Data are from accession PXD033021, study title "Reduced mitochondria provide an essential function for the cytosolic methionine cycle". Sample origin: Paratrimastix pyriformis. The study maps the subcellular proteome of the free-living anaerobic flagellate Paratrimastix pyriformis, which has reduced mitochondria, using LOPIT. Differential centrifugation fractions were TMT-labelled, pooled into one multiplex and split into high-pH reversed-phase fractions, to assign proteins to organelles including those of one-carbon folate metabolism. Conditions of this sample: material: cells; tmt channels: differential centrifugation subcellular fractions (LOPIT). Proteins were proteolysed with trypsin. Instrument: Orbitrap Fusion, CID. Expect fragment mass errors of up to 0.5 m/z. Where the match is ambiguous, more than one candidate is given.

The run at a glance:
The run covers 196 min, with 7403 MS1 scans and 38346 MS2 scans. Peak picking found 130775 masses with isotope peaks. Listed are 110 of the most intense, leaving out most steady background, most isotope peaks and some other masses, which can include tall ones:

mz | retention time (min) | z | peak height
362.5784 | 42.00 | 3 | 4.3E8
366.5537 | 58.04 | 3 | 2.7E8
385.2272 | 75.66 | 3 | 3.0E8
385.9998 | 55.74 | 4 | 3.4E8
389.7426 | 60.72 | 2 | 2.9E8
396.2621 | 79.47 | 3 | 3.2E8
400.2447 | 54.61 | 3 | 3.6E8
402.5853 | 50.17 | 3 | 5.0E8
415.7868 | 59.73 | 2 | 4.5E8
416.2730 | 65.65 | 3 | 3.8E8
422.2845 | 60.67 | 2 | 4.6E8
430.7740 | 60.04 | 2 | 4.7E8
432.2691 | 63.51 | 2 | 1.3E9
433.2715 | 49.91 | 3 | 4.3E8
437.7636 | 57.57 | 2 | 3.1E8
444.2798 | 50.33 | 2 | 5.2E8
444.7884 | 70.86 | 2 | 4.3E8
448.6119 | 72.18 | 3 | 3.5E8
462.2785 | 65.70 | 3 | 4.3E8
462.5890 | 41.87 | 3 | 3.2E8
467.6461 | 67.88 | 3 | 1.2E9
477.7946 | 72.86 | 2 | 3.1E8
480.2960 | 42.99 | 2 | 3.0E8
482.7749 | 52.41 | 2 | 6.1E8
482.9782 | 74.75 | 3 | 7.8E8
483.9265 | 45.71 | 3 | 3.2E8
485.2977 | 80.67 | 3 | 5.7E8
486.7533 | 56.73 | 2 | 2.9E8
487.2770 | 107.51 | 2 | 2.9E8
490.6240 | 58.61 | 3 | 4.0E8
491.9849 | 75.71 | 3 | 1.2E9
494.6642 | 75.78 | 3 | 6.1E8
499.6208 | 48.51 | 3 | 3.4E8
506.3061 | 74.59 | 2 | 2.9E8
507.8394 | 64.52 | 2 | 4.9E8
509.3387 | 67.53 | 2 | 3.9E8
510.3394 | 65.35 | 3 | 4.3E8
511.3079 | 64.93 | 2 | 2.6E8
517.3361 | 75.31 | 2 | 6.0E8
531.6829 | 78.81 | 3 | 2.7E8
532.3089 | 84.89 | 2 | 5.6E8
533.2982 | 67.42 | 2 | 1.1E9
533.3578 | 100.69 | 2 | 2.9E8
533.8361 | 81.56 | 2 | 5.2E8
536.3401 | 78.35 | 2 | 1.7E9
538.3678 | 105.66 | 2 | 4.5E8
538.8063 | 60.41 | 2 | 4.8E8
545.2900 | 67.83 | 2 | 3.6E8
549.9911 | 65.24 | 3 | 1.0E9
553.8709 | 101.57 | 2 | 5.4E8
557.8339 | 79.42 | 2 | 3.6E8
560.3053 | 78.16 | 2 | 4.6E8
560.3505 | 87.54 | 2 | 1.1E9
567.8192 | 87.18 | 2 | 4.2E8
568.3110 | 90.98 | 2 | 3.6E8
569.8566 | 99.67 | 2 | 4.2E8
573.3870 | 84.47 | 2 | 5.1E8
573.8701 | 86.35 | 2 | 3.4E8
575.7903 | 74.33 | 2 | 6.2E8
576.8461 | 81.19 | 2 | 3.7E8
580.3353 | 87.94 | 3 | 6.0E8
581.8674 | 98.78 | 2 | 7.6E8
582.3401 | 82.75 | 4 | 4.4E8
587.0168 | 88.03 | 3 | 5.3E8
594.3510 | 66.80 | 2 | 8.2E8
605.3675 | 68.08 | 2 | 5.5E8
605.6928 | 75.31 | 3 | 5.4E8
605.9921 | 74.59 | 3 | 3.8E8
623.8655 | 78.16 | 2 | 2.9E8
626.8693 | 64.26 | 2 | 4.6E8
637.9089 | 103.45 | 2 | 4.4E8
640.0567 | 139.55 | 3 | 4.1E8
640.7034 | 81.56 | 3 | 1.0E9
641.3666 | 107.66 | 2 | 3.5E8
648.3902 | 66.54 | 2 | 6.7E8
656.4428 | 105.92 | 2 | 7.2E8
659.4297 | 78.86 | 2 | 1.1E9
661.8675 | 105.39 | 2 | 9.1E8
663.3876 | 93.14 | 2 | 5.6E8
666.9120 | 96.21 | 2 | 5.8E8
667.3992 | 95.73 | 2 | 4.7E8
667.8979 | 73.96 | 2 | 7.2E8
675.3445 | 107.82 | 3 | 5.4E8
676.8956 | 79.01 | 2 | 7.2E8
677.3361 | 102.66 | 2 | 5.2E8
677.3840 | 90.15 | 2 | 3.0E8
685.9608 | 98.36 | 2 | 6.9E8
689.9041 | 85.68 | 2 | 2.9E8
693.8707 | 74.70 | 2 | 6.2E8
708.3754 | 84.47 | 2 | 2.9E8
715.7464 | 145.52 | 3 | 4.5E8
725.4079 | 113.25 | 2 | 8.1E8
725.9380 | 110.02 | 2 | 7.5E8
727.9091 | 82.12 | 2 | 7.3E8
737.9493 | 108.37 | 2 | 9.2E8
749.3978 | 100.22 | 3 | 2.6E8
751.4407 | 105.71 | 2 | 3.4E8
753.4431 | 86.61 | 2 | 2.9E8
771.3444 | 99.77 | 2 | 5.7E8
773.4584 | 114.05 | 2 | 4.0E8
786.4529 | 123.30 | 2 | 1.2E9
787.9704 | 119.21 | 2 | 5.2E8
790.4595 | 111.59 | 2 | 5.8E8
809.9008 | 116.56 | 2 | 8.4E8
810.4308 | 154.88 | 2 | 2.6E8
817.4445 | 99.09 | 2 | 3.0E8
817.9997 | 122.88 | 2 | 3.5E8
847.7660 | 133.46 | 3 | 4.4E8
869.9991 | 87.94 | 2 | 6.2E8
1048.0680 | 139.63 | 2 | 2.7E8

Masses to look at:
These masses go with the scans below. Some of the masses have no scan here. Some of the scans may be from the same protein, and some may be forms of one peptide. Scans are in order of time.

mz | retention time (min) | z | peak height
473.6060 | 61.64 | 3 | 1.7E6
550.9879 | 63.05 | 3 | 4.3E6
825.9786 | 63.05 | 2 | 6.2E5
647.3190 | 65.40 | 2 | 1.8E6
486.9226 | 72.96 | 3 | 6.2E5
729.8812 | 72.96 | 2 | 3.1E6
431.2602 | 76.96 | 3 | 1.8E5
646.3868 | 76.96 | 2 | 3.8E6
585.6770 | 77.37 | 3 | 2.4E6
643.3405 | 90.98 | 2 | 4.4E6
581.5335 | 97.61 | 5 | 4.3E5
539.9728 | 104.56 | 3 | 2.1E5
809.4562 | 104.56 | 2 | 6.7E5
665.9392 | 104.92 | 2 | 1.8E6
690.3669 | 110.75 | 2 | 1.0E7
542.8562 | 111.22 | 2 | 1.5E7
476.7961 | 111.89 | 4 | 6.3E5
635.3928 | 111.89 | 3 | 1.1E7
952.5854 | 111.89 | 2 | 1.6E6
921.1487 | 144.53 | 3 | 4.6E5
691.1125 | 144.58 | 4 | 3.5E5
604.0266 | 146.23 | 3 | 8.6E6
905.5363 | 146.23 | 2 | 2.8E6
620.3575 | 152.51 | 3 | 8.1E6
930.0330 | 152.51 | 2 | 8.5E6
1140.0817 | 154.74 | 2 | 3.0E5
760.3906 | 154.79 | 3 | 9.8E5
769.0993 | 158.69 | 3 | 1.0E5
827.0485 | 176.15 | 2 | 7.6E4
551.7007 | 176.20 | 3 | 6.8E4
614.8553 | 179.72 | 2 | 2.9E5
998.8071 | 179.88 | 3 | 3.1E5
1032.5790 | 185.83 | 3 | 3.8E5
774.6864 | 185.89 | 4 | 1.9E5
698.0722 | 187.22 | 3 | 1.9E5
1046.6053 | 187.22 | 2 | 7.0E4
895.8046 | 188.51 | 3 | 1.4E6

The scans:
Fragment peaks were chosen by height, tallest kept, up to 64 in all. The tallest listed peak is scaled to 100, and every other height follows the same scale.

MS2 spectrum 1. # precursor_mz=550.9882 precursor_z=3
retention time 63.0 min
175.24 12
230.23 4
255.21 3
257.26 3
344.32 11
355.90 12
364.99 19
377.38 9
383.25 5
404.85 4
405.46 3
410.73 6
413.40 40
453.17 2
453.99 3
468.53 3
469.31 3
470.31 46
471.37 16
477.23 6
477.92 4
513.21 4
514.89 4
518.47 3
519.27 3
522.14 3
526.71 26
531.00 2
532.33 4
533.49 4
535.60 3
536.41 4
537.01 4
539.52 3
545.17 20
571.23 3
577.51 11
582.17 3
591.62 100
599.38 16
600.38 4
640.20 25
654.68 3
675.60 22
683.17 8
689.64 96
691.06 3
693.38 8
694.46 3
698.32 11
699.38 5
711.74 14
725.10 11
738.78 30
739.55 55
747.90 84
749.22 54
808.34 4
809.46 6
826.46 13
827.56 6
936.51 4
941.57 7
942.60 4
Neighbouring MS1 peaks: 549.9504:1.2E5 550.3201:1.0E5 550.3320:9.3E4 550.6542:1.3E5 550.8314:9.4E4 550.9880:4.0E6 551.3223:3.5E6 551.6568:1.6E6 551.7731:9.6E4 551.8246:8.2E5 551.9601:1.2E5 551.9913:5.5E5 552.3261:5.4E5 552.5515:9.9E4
Fragment ions:
591.62  b9 2+
689.64  b11 2+
470.31  y4
413.40  b6 2+ or a3
738.78  b12 2+
526.71  b8 2+
640.20  b10 2+
545.17  precursor-H2O 3+
599.38  y5
826.46  y7
355.90  b5 2+
175.24  y1
698.32  y6
344.32  b2
941.57  y8
827.56  y7 isotope
699.38  y6 isotope
600.38  y5 isotope
536.41  b4-H2O
942.60  y8 isotope
Peptide call: [+229.1629]-GGPIRDQVEPVVR (secure)

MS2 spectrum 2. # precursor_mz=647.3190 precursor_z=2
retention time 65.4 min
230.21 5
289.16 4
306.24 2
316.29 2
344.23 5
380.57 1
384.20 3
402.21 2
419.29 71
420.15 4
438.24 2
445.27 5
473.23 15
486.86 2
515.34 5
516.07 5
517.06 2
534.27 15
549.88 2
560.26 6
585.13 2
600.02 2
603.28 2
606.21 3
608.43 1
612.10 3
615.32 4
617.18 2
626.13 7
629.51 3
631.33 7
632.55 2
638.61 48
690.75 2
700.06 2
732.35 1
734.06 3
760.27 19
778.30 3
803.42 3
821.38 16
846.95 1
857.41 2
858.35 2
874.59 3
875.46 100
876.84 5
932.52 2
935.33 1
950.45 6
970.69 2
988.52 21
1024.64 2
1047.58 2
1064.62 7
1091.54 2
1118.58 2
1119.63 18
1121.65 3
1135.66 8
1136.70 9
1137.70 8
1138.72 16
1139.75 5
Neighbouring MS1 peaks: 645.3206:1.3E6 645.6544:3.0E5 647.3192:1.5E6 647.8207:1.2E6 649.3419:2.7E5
Fragment ions:
875.46  b6
419.29  y3
638.61  precursor-H2O 2+
988.52  b7
760.27  b5
1119.63  b8
821.38  y7
534.27  y4
473.23  b2
631.33  b4
950.45  y8
560.26  b3
445.27  a2
344.23  b1
420.15  y3 isotope
289.16  y2-NH3
803.42  y7-H2O
316.29  a1
1091.54  a8
858.35  b6-NH3
857.41  b6-H2O
Peptide call: [+229.1629]-NESAEDLMR (secure)

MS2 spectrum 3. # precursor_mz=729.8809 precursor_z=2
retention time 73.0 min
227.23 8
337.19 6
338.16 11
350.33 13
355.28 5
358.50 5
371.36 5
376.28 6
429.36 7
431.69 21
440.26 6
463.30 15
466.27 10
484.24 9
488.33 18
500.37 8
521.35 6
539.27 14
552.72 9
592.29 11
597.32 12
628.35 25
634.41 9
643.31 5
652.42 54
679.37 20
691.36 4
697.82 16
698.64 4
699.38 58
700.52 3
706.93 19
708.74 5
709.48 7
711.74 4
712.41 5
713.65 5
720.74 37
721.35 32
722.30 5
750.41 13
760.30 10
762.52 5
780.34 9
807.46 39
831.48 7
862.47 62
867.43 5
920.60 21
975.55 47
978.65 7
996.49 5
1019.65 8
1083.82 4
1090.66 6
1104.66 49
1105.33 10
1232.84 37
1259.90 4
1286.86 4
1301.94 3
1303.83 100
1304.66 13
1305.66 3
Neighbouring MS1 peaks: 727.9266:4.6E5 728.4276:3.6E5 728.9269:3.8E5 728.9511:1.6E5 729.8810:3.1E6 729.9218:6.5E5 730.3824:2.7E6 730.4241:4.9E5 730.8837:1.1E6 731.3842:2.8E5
Fragment ions:
1303.83  b11
862.47  b7
699.38  b6
1104.66  b9
975.55  b8
1232.84  b10
720.74  precursor-H2O 2+
628.35  b5
1304.66  b11 isotope
597.32  y5
338.16  y3-NH3
760.30  y6
466.27  y4-H2O
484.24  y4
500.37  b4
227.23  y2
429.36  b3
831.48  y7
337.19  y3-H2O
355.28  y3
700.52  b6 isotope
Peptide call: [+229.1629]-GAAAQAYLEQAH (secure)

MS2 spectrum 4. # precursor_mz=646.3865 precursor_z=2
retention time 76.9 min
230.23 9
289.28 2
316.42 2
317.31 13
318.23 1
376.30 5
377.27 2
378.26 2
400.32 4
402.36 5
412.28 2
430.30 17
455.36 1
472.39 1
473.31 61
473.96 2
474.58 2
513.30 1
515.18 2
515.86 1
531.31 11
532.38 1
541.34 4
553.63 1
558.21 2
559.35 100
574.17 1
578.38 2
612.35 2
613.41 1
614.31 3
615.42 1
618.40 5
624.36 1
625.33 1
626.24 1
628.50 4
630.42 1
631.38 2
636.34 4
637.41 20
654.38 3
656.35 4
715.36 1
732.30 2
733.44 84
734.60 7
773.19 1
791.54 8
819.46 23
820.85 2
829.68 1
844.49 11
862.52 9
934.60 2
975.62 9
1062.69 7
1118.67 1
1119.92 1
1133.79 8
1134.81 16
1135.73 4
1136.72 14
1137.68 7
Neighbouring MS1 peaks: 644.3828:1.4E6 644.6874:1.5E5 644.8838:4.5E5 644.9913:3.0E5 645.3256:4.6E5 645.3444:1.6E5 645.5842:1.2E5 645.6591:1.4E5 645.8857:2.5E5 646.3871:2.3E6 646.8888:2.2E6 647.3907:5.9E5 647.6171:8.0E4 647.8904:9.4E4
Fragment ions:
559.35  b3
733.44  y4
473.31  y2
819.46  b5
637.41  precursor-H2O 2+
430.30  b2
317.31  b1
531.31  a3
844.49  y5-H2O
975.62  y6
862.52  y5
791.54  a5
734.60  y4 isotope
402.36  a2
376.30  y1
618.40  y3-H2O
541.34  b3-H2O
656.35  b4
636.34  y3
628.50  a4
289.28  a1
Peptide call: [+229.1629]-SLEPYPK[+229.1629] (secure)

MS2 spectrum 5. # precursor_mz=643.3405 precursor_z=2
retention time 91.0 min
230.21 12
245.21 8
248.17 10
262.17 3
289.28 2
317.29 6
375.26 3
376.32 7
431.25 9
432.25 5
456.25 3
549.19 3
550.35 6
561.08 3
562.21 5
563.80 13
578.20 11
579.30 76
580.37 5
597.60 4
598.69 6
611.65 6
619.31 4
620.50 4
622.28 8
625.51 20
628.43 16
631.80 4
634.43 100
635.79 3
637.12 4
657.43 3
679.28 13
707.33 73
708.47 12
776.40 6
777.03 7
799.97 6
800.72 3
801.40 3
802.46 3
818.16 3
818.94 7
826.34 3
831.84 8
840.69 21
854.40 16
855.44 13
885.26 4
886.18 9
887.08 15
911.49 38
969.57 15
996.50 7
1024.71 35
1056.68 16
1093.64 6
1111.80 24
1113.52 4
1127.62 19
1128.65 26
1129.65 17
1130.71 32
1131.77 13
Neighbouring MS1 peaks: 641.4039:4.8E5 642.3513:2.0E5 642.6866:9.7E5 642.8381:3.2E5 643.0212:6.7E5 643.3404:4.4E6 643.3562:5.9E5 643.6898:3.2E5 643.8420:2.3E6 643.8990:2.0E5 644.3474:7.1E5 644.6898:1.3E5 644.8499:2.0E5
Fragment ions:
634.43  precursor-H2O 2+
579.30  y5
707.33  b4
911.49  b6
1024.71  b7
1111.80  b8
854.40  b5
969.57  y8
578.20  b3
431.25  b2
245.21  y2-NH3
317.29  b1
1093.64  b8-H2O
550.35  a3
580.37  y5 isotope
262.17  y2
375.26  y3
289.28  a1
Peptide call: [+229.1629]-SNFEFGISR (secure)

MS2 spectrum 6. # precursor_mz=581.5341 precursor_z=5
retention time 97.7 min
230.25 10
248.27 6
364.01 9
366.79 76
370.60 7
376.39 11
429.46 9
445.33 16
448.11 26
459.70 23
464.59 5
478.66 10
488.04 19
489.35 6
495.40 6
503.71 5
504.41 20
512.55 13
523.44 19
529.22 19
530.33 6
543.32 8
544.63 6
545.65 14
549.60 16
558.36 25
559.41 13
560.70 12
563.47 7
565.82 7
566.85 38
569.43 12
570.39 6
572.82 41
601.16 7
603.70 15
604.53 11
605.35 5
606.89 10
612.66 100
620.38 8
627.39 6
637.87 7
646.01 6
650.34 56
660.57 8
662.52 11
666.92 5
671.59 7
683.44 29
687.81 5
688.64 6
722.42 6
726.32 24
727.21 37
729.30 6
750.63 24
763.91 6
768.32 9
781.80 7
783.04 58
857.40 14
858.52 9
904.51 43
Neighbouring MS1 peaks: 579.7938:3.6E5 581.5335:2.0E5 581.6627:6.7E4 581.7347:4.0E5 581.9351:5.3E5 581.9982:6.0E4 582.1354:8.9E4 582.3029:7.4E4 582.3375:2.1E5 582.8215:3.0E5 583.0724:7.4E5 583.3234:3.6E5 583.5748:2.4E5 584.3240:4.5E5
Fragment ions:
612.66  y11 3+
783.04  y16 3+
650.34  y12 3+
566.85  y10 3+
727.21  y14 3+
683.44  y13 3+
558.36  b3
750.63  y15 3+
726.32  b5
504.41  y2
529.22  y9 3+
445.33  b2
549.60  y5 2+
857.40  b6
376.39  y1
858.52  b6 isotope
660.57  b10 2+
671.59  y7 2+
Peptide call: [+229.1629]-TNLPAMVLHLQDEDK[+229.1629]HVQK[+229.1629] (secure)

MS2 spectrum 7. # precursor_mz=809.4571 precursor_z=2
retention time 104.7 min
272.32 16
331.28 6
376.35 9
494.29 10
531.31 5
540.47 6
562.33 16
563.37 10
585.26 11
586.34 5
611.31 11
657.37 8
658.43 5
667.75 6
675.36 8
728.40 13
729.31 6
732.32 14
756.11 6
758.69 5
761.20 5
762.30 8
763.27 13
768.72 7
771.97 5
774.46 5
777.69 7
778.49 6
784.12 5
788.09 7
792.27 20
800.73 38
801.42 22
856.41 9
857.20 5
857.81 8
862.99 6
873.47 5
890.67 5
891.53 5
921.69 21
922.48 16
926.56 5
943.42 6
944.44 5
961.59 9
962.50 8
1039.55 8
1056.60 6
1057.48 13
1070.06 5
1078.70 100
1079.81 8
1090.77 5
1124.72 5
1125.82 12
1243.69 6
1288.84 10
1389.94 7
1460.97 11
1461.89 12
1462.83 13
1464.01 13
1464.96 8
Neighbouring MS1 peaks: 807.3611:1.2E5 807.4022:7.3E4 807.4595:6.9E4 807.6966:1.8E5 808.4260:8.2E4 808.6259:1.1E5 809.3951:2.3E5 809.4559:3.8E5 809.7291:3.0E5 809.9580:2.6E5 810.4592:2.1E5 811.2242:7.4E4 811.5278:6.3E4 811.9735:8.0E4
Fragment ions:
800.73  precursor-H2O 2+
801.42  precursor-NH3 2+
562.33  y2
728.40  b4
494.29  b2
376.35  y1
856.41  b5
961.59  y6
1039.55  b7-NH3
675.36  y3
657.37  b3
729.31  b4 isotope
331.28  b1
943.42  b6
1056.60  b7
1124.72  y7
926.56  b6-NH3
890.67  y5
873.47  y5-NH3
Peptide call: [+229.1629]-TYYAQSLWK[+229.1629] (secure)

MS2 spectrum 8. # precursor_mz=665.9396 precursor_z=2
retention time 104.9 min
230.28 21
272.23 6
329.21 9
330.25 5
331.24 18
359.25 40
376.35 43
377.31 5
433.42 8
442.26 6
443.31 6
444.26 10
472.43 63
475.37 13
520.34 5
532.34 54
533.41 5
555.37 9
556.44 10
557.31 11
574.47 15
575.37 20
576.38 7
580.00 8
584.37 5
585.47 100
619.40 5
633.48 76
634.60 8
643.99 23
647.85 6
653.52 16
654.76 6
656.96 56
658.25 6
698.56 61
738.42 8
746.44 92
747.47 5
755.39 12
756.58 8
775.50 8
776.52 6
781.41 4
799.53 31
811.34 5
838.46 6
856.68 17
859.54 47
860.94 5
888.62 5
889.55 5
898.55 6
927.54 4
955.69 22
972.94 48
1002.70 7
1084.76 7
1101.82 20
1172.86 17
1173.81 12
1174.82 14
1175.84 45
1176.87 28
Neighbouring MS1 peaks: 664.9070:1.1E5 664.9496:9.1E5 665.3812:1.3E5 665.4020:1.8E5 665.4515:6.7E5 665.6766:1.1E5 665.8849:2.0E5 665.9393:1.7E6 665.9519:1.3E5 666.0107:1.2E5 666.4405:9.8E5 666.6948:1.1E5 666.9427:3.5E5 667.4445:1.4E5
Fragment ions:
585.47  b3
746.44  y5
633.48  y4
472.43  b2
698.56  b4
656.96  precursor-H2O 2+
532.34  y3
859.54  y6
376.35  y1
359.25  b1
799.53  b5
955.69  b7
331.24  a1
856.68  b6
475.37  y2
557.31  a3
444.26  a2
634.60  y4 isotope
533.41  y3 isotope
377.31  y1 isotope
747.47  y5 isotope
Peptide call: [+229.1629]-ELILTGVK[+229.1629] (secure)

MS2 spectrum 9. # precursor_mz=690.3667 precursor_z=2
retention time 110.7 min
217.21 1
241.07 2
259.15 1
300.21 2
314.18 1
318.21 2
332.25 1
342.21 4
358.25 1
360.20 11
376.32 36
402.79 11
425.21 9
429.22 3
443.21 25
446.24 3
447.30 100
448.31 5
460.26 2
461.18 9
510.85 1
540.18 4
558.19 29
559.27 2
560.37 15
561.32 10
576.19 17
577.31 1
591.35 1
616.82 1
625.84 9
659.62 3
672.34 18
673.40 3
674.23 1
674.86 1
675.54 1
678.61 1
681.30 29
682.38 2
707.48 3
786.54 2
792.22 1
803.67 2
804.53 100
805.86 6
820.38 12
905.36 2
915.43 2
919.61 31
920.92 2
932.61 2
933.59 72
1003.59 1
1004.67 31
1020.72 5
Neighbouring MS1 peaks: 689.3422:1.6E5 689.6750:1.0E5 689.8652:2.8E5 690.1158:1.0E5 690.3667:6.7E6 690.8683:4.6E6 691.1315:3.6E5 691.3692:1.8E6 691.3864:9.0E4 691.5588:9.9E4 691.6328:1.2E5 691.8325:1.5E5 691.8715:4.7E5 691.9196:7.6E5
Fragment ions:
447.30  y2
804.53  y5
933.59  b8
376.32  y1
919.61  y6
1004.67  b9
681.30  precursor-H2O 2+
558.19  b5-H2O
443.21  b4-H2O
576.19  b5
560.37  y3
820.38  b7
402.79  y5 2+
360.20  b3
461.18  b4
625.84  y9 2+
1020.72  y7
448.31  y2 isotope
342.21  b3-H2O
429.22  y2-H2O
707.48  y4
905.36  a8
559.27  b5-H2O isotope
577.31  b5 isotope
Peptide call: [+42.0106]-SETTDPFIAK[+229.1629] (secure)

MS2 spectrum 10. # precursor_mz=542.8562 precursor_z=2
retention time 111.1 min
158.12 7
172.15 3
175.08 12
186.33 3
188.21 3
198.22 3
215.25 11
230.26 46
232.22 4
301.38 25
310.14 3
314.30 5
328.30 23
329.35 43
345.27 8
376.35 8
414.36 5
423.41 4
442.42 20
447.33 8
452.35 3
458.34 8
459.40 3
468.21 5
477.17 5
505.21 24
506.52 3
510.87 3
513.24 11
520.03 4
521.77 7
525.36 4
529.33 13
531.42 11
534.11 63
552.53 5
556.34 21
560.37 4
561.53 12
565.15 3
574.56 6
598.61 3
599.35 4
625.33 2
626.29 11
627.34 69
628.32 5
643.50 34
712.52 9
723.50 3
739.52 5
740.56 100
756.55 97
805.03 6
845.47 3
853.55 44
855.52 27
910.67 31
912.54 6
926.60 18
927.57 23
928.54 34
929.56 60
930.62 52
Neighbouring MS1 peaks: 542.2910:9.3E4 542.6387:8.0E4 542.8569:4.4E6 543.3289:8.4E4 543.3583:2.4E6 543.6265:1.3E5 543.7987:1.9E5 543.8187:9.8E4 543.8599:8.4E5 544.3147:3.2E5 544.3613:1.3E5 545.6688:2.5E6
Fragment ions:
740.56  b5
756.55  y7
627.34  b4
534.11  precursor-H2O 2+
853.55  b6
329.35  b1
643.50  y6
910.67  b7
301.38  a1
328.30  y3-NH3
556.34  b3
442.42  b2
529.33  y5
175.08  y1
215.25  y2-NH3
712.52  a5
458.34  y4
345.27  y3
158.12  y1-NH3
628.32  b4 isotope
739.52  y7-NH3
414.36  a2
232.22  y2
459.40  y4 isotope
723.50  b5-NH3
Peptide call: [+229.1629]-VLNAILGR (secure)

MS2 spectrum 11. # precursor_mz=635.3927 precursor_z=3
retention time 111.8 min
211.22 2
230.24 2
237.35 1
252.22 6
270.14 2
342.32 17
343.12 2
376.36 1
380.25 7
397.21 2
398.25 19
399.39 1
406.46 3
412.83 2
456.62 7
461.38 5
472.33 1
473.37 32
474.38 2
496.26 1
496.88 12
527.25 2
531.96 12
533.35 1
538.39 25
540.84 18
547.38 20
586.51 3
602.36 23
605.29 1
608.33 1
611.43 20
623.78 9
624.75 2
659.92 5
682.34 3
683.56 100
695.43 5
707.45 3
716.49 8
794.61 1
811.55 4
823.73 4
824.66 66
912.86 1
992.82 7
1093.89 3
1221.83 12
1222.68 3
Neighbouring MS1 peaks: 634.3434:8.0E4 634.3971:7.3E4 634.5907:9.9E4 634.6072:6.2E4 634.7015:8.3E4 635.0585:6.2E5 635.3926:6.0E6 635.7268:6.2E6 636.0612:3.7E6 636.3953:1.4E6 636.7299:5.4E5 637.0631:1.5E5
Fragment ions:
683.56  y4
824.66  b6
473.37  y2
538.39  b9-H2O 2+
602.36  b10-H2O 2+
547.38  b9 2+
611.43  b10 2+
540.84  y8 2+
342.32  y4 2+
1221.83  b10
496.88  b8 2+
531.96  y8-H2O 2+
992.82  b8
456.62  b2
695.43  b5
659.92  b11 2+
461.38  b7 2+
811.55  y5
406.46  y5 2+
707.45  b12-H2O 2+
1093.89  b9
586.51  y3
1222.68  b10 isotope
474.38  y2 isotope
Peptide call: [+229.1629]-LLPAAEPATQPLPK[+229.1629] (secure)

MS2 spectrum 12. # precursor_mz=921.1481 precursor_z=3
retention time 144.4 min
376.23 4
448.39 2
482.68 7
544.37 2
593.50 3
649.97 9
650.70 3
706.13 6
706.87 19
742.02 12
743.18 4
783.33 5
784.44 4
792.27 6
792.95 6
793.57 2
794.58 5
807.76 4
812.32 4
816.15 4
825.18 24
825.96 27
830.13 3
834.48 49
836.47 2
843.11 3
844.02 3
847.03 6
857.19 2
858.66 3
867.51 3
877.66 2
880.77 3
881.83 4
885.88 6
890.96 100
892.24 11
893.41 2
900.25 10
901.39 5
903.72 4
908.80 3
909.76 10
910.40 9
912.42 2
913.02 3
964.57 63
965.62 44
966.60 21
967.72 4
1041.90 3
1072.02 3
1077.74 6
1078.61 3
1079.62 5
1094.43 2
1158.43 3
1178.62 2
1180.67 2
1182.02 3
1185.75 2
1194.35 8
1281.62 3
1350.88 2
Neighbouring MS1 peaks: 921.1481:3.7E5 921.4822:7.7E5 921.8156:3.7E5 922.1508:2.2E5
Fragment ions:
890.96  b14-H2O 2+ or b14-NH3 2+
964.57  y6
965.62  y6 isotope
706.87  b10 2+
742.02  b11 2+
649.97  b9 2+
1077.74  y7
376.23  y1
1078.61  y7 isotope
867.51  y5
843.11  b13 2+
1281.62  b9-NH3
1350.88  y10
1178.62  y8
Peptide call: [+229.1629]-NVC[+57.0215]SHIMNLIATTIPC[+57.0215]MEAK[+229.1629] (secure)

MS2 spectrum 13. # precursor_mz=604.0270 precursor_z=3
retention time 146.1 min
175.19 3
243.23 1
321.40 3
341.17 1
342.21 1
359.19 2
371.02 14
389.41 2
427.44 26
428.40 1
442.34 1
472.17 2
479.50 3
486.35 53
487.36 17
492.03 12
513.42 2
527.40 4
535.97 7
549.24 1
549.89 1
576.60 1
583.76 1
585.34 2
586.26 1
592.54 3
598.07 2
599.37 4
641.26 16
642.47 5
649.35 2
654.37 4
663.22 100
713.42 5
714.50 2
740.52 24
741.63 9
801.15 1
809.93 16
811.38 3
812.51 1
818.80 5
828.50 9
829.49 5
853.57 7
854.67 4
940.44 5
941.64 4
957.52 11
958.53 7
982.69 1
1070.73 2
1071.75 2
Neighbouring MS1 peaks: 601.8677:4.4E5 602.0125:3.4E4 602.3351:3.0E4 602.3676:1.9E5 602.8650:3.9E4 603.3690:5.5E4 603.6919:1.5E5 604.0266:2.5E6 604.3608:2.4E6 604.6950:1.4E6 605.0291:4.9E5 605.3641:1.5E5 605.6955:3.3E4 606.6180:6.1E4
Fragment ions:
663.22  b10 2+
486.35  y4
427.44  b6 2+
740.52  b5
487.36  y4 isotope
809.93  b13-H2O 2+ or b13-NH3 2+
641.26  b4 or y11-NH3 2+
371.02  b5 2+
492.03  b7 2+
957.52  y8
828.50  y7
535.97  y9 2+
853.57  b6
958.53  y8 isotope
940.44  y8-NH3
829.49  y7 isotope
713.42  y6
599.37  y5
854.67  b6 isotope
941.64  y8-NH3 isotope
479.50  y8 2+
175.19  y1
1070.73  y9
389.41  y3
513.42  b3
714.50  y6 isotope
1071.75  y9 isotope
442.34  b2
982.69  b7
Peptide call: [+229.1629]-VLAQVIEDNLPTIR (secure)

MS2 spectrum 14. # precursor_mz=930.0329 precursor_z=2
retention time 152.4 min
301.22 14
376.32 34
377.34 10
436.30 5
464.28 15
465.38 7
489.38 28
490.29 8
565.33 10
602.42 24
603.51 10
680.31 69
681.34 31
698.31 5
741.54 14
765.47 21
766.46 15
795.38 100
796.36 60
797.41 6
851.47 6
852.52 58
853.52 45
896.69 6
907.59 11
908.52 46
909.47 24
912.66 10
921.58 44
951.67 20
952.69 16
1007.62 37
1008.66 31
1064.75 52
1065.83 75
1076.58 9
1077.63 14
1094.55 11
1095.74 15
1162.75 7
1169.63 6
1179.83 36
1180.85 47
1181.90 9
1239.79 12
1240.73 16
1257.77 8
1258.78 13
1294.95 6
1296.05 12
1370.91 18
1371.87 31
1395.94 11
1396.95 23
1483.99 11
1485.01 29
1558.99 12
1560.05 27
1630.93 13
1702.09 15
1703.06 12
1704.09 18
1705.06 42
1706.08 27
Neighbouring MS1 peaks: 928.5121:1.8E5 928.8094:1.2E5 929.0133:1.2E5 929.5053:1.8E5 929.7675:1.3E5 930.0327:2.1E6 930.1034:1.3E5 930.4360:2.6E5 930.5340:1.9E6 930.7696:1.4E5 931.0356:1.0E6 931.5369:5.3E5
Fragment ions:
795.38  b5
680.31  b4
796.36  b5 isotope
852.52  y5
1064.75  y7
908.52  b6
1007.62  b7
1179.83  y8
376.32  y1
681.34  b4 isotope
489.38  y2
602.42  y3
909.47  b6 isotope
765.47  y4
951.67  y6
952.69  y6 isotope
464.28  b2
301.22  b1
1558.99  y11
1094.55  b8
1395.94  y10
377.34  y1 isotope
603.51  y3 isotope
565.33  b3
1076.58  b8-H2O
1257.77  b9
490.29  y2 isotope
1162.75  y8-NH3
1294.95  y9
698.31  y10 2+
436.30  a2
Peptide call: [+229.1629]-AYTDDLVSYLLK[+229.1629] (secure)

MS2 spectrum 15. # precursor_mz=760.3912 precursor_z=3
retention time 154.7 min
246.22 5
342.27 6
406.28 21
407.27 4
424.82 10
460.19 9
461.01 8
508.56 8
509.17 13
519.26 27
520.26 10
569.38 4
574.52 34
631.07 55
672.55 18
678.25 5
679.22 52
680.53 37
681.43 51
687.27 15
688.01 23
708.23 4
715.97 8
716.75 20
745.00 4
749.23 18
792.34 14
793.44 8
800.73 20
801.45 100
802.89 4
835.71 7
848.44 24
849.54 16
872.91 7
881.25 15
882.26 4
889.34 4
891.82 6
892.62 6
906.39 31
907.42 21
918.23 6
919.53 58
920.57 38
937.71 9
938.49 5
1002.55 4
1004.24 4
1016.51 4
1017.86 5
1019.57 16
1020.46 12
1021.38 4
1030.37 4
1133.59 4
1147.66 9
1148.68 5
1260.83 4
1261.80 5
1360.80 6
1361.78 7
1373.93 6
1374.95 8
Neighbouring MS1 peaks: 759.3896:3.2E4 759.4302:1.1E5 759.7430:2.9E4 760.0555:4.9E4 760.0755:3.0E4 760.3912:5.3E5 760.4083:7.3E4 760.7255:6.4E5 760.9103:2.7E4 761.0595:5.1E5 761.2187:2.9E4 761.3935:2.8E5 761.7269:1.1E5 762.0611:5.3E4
Fragment ions:
919.53  b7
631.07  b10 2+
679.22  y5
920.57  b7 isotope
680.53  y11 2+
574.52  b9 2+
906.39  y7
519.26  y4
848.44  b6
406.28  y3 or a2
907.42  y7 isotope
716.75  y12 2+
749.23  b5
1019.57  y8
849.54  b6 isotope
687.27  b11 2+
881.25  b14 2+
792.34  y6
1020.46  y8 isotope
424.82  b6 2+
520.26  y4 isotope
460.19  b7 2+
1147.66  b9
937.71  b15 2+
793.44  y6 isotope
1373.93  b11
1360.80  y11
246.22  y2
678.25  b4
1148.68  b9 isotope
1260.83  b10
889.34  y7-NH3
1016.51  b8
1002.55  y8-NH3
Peptide call: [+229.1629]-FGDEAVAPMLINIC[+57.0215]LC[+57.0215]AR (secure)

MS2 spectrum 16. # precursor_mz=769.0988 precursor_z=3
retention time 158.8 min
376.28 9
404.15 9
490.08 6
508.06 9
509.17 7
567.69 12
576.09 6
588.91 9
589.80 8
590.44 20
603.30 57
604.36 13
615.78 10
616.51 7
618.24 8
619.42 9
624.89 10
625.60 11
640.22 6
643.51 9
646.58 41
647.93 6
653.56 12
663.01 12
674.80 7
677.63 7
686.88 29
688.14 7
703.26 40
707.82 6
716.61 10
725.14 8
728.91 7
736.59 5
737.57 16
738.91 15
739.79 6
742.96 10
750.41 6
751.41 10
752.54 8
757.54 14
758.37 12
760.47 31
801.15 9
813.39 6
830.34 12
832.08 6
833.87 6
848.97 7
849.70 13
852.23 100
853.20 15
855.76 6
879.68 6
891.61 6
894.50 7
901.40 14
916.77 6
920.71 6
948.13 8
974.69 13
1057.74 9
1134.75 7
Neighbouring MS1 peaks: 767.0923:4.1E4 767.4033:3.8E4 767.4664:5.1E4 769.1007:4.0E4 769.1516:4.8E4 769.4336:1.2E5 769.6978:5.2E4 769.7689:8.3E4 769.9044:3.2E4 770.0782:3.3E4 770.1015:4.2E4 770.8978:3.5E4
Fragment ions:
852.23  b14 2+
603.30  y5
646.58  b10 2+
703.26  b11 2+
738.91  b12 2+
901.40  y8
604.36  y5 isotope
830.34  y7
508.06  y9 2+
813.39  y7-NH3
Peptide call: [+229.1629]-TGALLLC[+57.0215]GYLLANLPTTER (probable)

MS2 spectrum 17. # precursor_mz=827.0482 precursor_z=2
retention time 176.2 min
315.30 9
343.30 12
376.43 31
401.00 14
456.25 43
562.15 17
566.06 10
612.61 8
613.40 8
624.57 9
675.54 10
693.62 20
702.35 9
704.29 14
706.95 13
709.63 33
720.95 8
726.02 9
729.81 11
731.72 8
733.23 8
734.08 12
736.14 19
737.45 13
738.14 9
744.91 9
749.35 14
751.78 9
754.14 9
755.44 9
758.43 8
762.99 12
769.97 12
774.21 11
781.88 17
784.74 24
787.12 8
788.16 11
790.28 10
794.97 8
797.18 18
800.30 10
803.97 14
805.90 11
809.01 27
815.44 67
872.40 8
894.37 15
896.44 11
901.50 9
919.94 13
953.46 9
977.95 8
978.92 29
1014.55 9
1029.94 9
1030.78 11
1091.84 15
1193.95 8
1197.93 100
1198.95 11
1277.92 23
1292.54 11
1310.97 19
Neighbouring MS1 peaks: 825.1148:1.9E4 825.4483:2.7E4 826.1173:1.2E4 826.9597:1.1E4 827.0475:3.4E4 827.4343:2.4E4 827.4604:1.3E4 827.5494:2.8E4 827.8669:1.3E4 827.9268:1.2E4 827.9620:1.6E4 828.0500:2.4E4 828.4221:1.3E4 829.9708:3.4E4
Fragment ions:
1197.93  y8
456.25  b2
709.63  a5
376.43  y1
978.92  b7
1277.92  b9
1310.97  y9
1091.84  b8
737.45  b5
343.30  b1
1198.95  y8 isotope
675.54  y3
1029.94  y6
315.30  a1
624.57  b4
Peptide call: [+229.1629]-LLPALLQLWK[+229.1629] (secure)

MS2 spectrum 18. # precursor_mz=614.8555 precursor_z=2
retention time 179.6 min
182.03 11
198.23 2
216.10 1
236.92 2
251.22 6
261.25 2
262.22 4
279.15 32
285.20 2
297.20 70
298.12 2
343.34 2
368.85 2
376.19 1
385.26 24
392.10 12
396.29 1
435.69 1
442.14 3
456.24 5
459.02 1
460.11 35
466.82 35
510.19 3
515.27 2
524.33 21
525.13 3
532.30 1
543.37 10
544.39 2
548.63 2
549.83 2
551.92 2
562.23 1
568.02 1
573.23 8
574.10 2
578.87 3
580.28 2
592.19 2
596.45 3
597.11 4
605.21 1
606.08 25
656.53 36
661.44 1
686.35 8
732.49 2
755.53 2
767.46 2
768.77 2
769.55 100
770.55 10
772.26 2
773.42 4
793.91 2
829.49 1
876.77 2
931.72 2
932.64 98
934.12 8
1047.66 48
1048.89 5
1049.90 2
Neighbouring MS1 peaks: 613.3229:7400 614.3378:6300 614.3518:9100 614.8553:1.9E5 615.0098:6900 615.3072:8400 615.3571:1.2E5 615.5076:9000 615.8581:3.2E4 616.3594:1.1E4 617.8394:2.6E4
Fragment ions:
769.55  b5
932.64  b6
297.20  y2
1047.66  b7
656.53  b4
460.11  y3
279.15  y2-H2O
606.08  precursor-H2O 2+
182.03  y1
543.37  b3
770.55  b5 isotope
573.23  y4
686.35  y5
456.24  b2
773.42  y6
442.14  y3-H2O
544.39  b3 isotope
574.10  y4 isotope
Peptide call: [+229.1629]-ILSLLYDY (secure)

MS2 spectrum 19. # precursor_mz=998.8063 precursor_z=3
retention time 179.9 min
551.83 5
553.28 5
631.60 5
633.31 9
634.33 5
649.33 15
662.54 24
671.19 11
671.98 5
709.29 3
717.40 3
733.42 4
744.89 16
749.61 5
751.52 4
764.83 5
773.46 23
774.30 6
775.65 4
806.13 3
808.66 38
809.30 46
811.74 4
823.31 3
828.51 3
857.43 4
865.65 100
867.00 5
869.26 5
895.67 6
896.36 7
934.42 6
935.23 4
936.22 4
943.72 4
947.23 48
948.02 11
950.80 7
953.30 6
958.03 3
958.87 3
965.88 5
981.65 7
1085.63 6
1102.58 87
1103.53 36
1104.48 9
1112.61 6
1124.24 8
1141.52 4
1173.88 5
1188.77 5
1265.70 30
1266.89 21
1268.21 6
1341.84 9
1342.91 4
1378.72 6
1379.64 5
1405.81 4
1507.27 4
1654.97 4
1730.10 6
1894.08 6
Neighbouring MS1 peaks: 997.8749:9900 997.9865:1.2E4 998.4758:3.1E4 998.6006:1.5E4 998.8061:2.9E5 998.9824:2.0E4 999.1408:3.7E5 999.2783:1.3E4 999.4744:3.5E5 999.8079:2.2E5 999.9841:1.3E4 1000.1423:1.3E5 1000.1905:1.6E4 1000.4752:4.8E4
Fragment ions:
865.65  b14 2+
1102.58  y10
947.23  b15 2+
809.30  b13 2+
1103.53  y10 isotope
1265.70  y11
662.54  b10-H2O 2+
773.46  b12 2+
1266.89  y11 isotope
744.89  y14-H2O 2+ or b11 2+
649.33  y6
671.19  b10 2+
633.31  y11 2+
1341.84  b10
1124.24  b18 2+
934.42  y8
1378.72  y12
895.67  b6
1085.63  y10-NH3
551.83  y10 2+
1379.64  y12 isotope
1173.88  b19 2+
935.23  y8 isotope
1141.52  b8
1342.91  b10 isotope
709.29  b4
Peptide call: [+229.1629]-NSFMGEMDTVFGALYPAWVGSNESR (probable)

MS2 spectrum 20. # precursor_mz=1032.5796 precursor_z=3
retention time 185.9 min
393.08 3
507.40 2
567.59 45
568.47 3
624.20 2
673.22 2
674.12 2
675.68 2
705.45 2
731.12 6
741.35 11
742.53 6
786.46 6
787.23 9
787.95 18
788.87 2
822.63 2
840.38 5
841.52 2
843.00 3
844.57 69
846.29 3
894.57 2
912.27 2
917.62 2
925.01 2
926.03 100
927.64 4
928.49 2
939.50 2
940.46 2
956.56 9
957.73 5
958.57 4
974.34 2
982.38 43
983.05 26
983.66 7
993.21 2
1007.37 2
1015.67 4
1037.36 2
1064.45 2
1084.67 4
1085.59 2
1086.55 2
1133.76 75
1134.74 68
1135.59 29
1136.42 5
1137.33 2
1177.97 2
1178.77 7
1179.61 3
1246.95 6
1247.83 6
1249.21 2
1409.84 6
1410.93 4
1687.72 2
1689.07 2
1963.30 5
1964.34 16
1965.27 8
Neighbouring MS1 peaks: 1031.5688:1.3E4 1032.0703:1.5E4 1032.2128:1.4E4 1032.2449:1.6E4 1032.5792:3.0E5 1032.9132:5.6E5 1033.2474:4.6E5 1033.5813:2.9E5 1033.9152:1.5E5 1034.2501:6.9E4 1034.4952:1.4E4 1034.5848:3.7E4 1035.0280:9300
Fragment ions:
1133.76  y10
1134.74  y10 isotope
567.59  y10 2+
982.38  b16 2+
741.35  y6
787.23  b13 2+
956.56  b7
1246.95  y11
1409.84  y12
742.53  y6 isotope
786.46  b5
1247.83  y11 isotope
840.38  y7
957.73  b7 isotope
1410.93  y12 isotope
1084.67  b9
939.50  y8
1085.59  b9 isotope
841.52  y7 isotope
940.46  y8 isotope
Peptide call: [+229.1629]-ALC[+57.0215]VLGLGAC[+57.0215]TDLIYLPPVVPVELQR (probable)

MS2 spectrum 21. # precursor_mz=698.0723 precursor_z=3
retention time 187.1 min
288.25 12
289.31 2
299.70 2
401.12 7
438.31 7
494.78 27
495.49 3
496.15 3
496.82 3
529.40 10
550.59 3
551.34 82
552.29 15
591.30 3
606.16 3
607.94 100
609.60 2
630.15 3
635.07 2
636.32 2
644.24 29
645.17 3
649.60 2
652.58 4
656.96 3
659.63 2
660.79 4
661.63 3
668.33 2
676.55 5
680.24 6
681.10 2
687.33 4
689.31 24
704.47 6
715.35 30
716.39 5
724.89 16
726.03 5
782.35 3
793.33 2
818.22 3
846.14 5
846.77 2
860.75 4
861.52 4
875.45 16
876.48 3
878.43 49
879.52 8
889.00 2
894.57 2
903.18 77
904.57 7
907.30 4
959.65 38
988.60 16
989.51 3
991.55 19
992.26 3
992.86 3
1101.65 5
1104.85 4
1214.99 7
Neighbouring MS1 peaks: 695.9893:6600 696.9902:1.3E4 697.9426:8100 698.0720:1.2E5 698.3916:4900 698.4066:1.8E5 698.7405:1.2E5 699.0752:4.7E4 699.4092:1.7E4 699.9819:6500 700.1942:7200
Fragment ions:
607.94  b10 2+
551.34  b9 2+
903.18  b15 2+
878.43  y7
959.65  b16 2+
715.35  y6
644.24  y5
494.78  b8 2+
689.31  b11 2+
991.55  y8
724.89  b12 2+
875.45  b7
988.60  b8
288.25  y2
529.40  y4
879.52  y7 isotope
676.55  b4
1101.65  b9
716.39  y6 isotope
876.48  b7 isotope
645.17  y5 isotope
989.51  b8 isotope
609.60  y10 2+
Peptide call: [+229.1629]-VAFEAAGLLLYADQILR (secure)

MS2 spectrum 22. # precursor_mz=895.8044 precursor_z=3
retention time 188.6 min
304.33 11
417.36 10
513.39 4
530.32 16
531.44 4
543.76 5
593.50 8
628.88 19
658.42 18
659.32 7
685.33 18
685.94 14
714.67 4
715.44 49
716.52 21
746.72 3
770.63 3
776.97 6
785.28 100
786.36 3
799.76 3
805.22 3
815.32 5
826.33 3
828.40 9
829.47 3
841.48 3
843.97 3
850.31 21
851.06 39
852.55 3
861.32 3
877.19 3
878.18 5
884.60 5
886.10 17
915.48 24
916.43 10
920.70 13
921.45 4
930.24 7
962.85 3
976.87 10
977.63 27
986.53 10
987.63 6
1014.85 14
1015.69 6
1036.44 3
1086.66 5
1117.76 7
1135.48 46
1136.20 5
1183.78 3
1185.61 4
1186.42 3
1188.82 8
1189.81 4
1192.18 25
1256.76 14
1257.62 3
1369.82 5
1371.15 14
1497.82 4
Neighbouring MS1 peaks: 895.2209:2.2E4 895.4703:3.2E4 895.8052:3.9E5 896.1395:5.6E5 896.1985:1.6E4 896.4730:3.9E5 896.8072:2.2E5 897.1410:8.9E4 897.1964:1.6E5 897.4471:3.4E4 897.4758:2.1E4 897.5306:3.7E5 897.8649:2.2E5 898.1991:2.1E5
Fragment ions:
785.28  b13 2+
715.44  y6
1135.48  b20 2+
915.48  y8
716.52  y6 isotope
850.31  b14 2+
628.88  b10 2+
685.33  b11 2+
658.42  y5
886.10  b15 2+
530.32  y4
1014.85  b18 2+
920.70  b16-H2O 2+ or y17-H2O 2+
304.33  y2
916.43  y8 isotope
976.87  b17-H2O 2+
986.53  y9
417.36  y3
828.40  b6 or y7
1188.82  y11
1117.76  y10
659.32  y5 isotope
987.63  y9 isotope
1086.66  b8
1369.82  b11
1185.61  b9
1189.81  y11 isotope
531.44  y4 isotope
513.39  y4-NH3
1497.82  b12
841.48  b14-H2O 2+
1186.42  b9 isotope
Peptide call: [+229.1629]-AIDDPSEEVALQAMASLGQLLER (secure)

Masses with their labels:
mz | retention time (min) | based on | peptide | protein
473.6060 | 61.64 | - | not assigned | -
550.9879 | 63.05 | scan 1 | [+229.1629]-GGPIRDQVEPVVR | Uncharacterized protein (A0ABQ8UD57)
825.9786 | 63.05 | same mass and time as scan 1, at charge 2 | [+229.1629]-GGPIRDQVEPVVR | Uncharacterized protein (A0ABQ8UD57)
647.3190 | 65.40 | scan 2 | [+229.1629]-NESAEDLMR | Tetratricopeptide repeat protein 30A (A0ABQ8UNL4)
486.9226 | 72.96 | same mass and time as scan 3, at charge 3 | [+229.1629]-GAAAQAYLEQAH | Uncharacterized protein (A0ABQ8UD57)
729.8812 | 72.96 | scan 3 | [+229.1629]-GAAAQAYLEQAH | Uncharacterized protein (A0ABQ8UD57)
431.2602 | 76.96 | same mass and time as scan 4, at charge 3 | [+229.1629]-SLEPYPK[+229.1629] | Tetratricopeptide repeat protein 30A (A0ABQ8UNL4)
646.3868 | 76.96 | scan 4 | [+229.1629]-SLEPYPK[+229.1629] | Tetratricopeptide repeat protein 30A (A0ABQ8UNL4)
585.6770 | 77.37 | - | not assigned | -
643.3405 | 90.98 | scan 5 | [+229.1629]-SNFEFGISR | Tetratricopeptide repeat protein 30A (A0ABQ8UNL4)
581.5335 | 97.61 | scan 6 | [+229.1629]-TNLPAMVLHLQDEDK[+229.1629]HVQK[+229.1629] | Uncharacterized protein (A0ABQ8UD57)
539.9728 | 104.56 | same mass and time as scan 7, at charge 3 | [+229.1629]-TYYAQSLWK[+229.1629] | Tetratricopeptide repeat protein 30A (A0ABQ8UNL4)
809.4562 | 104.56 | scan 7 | [+229.1629]-TYYAQSLWK[+229.1629] | Tetratricopeptide repeat protein 30A (A0ABQ8UNL4)
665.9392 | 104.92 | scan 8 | [+229.1629]-ELILTGVK[+229.1629] | Uncharacterized protein (A0ABQ8UD57)
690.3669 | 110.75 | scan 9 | [+42.0106]-SETTDPFIAK[+229.1629] | Major facilitator superfamily (MFS) profile domain-containing protein (A0ABQ8UZ82)
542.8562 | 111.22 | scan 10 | [+229.1629]-VLNAILGR | Uncharacterized protein (A0ABQ8UD57)
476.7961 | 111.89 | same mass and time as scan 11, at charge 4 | [+229.1629]-LLPAAEPATQPLPK[+229.1629] | Major facilitator superfamily (MFS) profile domain-containing protein (A0ABQ8UZ82)
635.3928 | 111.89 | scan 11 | [+229.1629]-LLPAAEPATQPLPK[+229.1629] | Major facilitator superfamily (MFS) profile domain-containing protein (A0ABQ8UZ82)
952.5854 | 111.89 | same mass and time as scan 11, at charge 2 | [+229.1629]-LLPAAEPATQPLPK[+229.1629] | Major facilitator superfamily (MFS) profile domain-containing protein (A0ABQ8UZ82)
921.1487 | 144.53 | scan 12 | [+229.1629]-NVC[+57.0215]SHIMNLIATTIPC[+57.0215]MEAK[+229.1629] | Uncharacterized protein (A0ABQ8UD57)
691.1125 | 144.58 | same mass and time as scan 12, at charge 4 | [+229.1629]-NVC[+57.0215]SHIMNLIATTIPC[+57.0215]MEAK[+229.1629] | Uncharacterized protein (A0ABQ8UD57)
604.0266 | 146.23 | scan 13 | [+229.1629]-VLAQVIEDNLPTIR | Uncharacterized protein (A0ABQ8UD57)
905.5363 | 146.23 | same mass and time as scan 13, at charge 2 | [+229.1629]-VLAQVIEDNLPTIR | Uncharacterized protein (A0ABQ8UD57)
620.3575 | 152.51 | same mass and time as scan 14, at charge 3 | [+229.1629]-AYTDDLVSYLLK[+229.1629] | Uncharacterized protein (A0ABQ8UD57)
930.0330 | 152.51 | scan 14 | [+229.1629]-AYTDDLVSYLLK[+229.1629] | Uncharacterized protein (A0ABQ8UD57)
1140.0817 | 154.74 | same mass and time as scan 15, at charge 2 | [+229.1629]-FGDEAVAPMLINIC[+57.0215]LC[+57.0215]AR | Uncharacterized protein (A0ABQ8UD57)
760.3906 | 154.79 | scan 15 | [+229.1629]-FGDEAVAPMLINIC[+57.0215]LC[+57.0215]AR | Uncharacterized protein (A0ABQ8UD57)
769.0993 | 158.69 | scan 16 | [+229.1629]-TGALLLC[+57.0215]GYLLANLPTTER | Uncharacterized protein (A0ABQ8UD57)
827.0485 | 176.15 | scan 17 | [+229.1629]-LLPALLQLWK[+229.1629] | Uncharacterized protein (A0ABQ8UD57)
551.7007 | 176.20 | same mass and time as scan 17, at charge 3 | [+229.1629]-LLPALLQLWK[+229.1629] | Uncharacterized protein (A0ABQ8UD57)
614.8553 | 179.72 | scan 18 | [+229.1629]-ILSLLYDY | Uncharacterized protein (A0ABQ8UD57)
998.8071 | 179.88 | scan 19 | [+229.1629]-NSFMGEMDTVFGALYPAWVGSNESR | Uncharacterized protein (A0ABQ8UD57)
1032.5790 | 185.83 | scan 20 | [+229.1629]-ALC[+57.0215]VLGLGAC[+57.0215]TDLIYLPPVVPVELQR | Uncharacterized protein (A0ABQ8UD57)
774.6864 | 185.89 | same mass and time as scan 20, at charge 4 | [+229.1629]-ALC[+57.0215]VLGLGAC[+57.0215]TDLIYLPPVVPVELQR | Uncharacterized protein (A0ABQ8UD57)
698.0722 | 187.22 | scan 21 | [+229.1629]-VAFEAAGLLLYADQILR | Uncharacterized protein (A0ABQ8UD57)
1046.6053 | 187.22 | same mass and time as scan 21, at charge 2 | [+229.1629]-VAFEAAGLLLYADQILR | Uncharacterized protein (A0ABQ8UD57)
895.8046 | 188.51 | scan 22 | [+229.1629]-AIDDPSEEVALQAMASLGQLLER | Uncharacterized protein (A0ABQ8UD57)

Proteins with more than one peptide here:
- Scans 1, 3, 6, 8, 10, 12, 13, 14, 15, 16, 17, 18, 19, 20, 21 and 22: 16 peptides of Uncharacterized protein (PAPYR_7483, A0ABQ8UD57). These scans cover residues 78-91, 221-245, 273-282, 352-363, 423-430, 496-515, 959-984, 1127-1143, 1294-1306, 1627-1634, 1675-1715, 1742-1772, 1846-1864 and 1894-1901 of its 1901 residues.
- Scans 2, 4, 5 and 7: 4 peptides of Tetratricopeptide repeat protein 30A (PAPYR_3012, A0ABQ8UNL4). These scans cover residues 82-90, 456-464, 500-508 and 512-518 of its 623 residues.
- Scans 9 and 11: 2 peptides of Major facilitator superfamily (MFS) profile domain-containing protein (PAPYR_1264, A0ABQ8UZ82). These scans cover residues 2-11 and 315-328 of its 569 residues.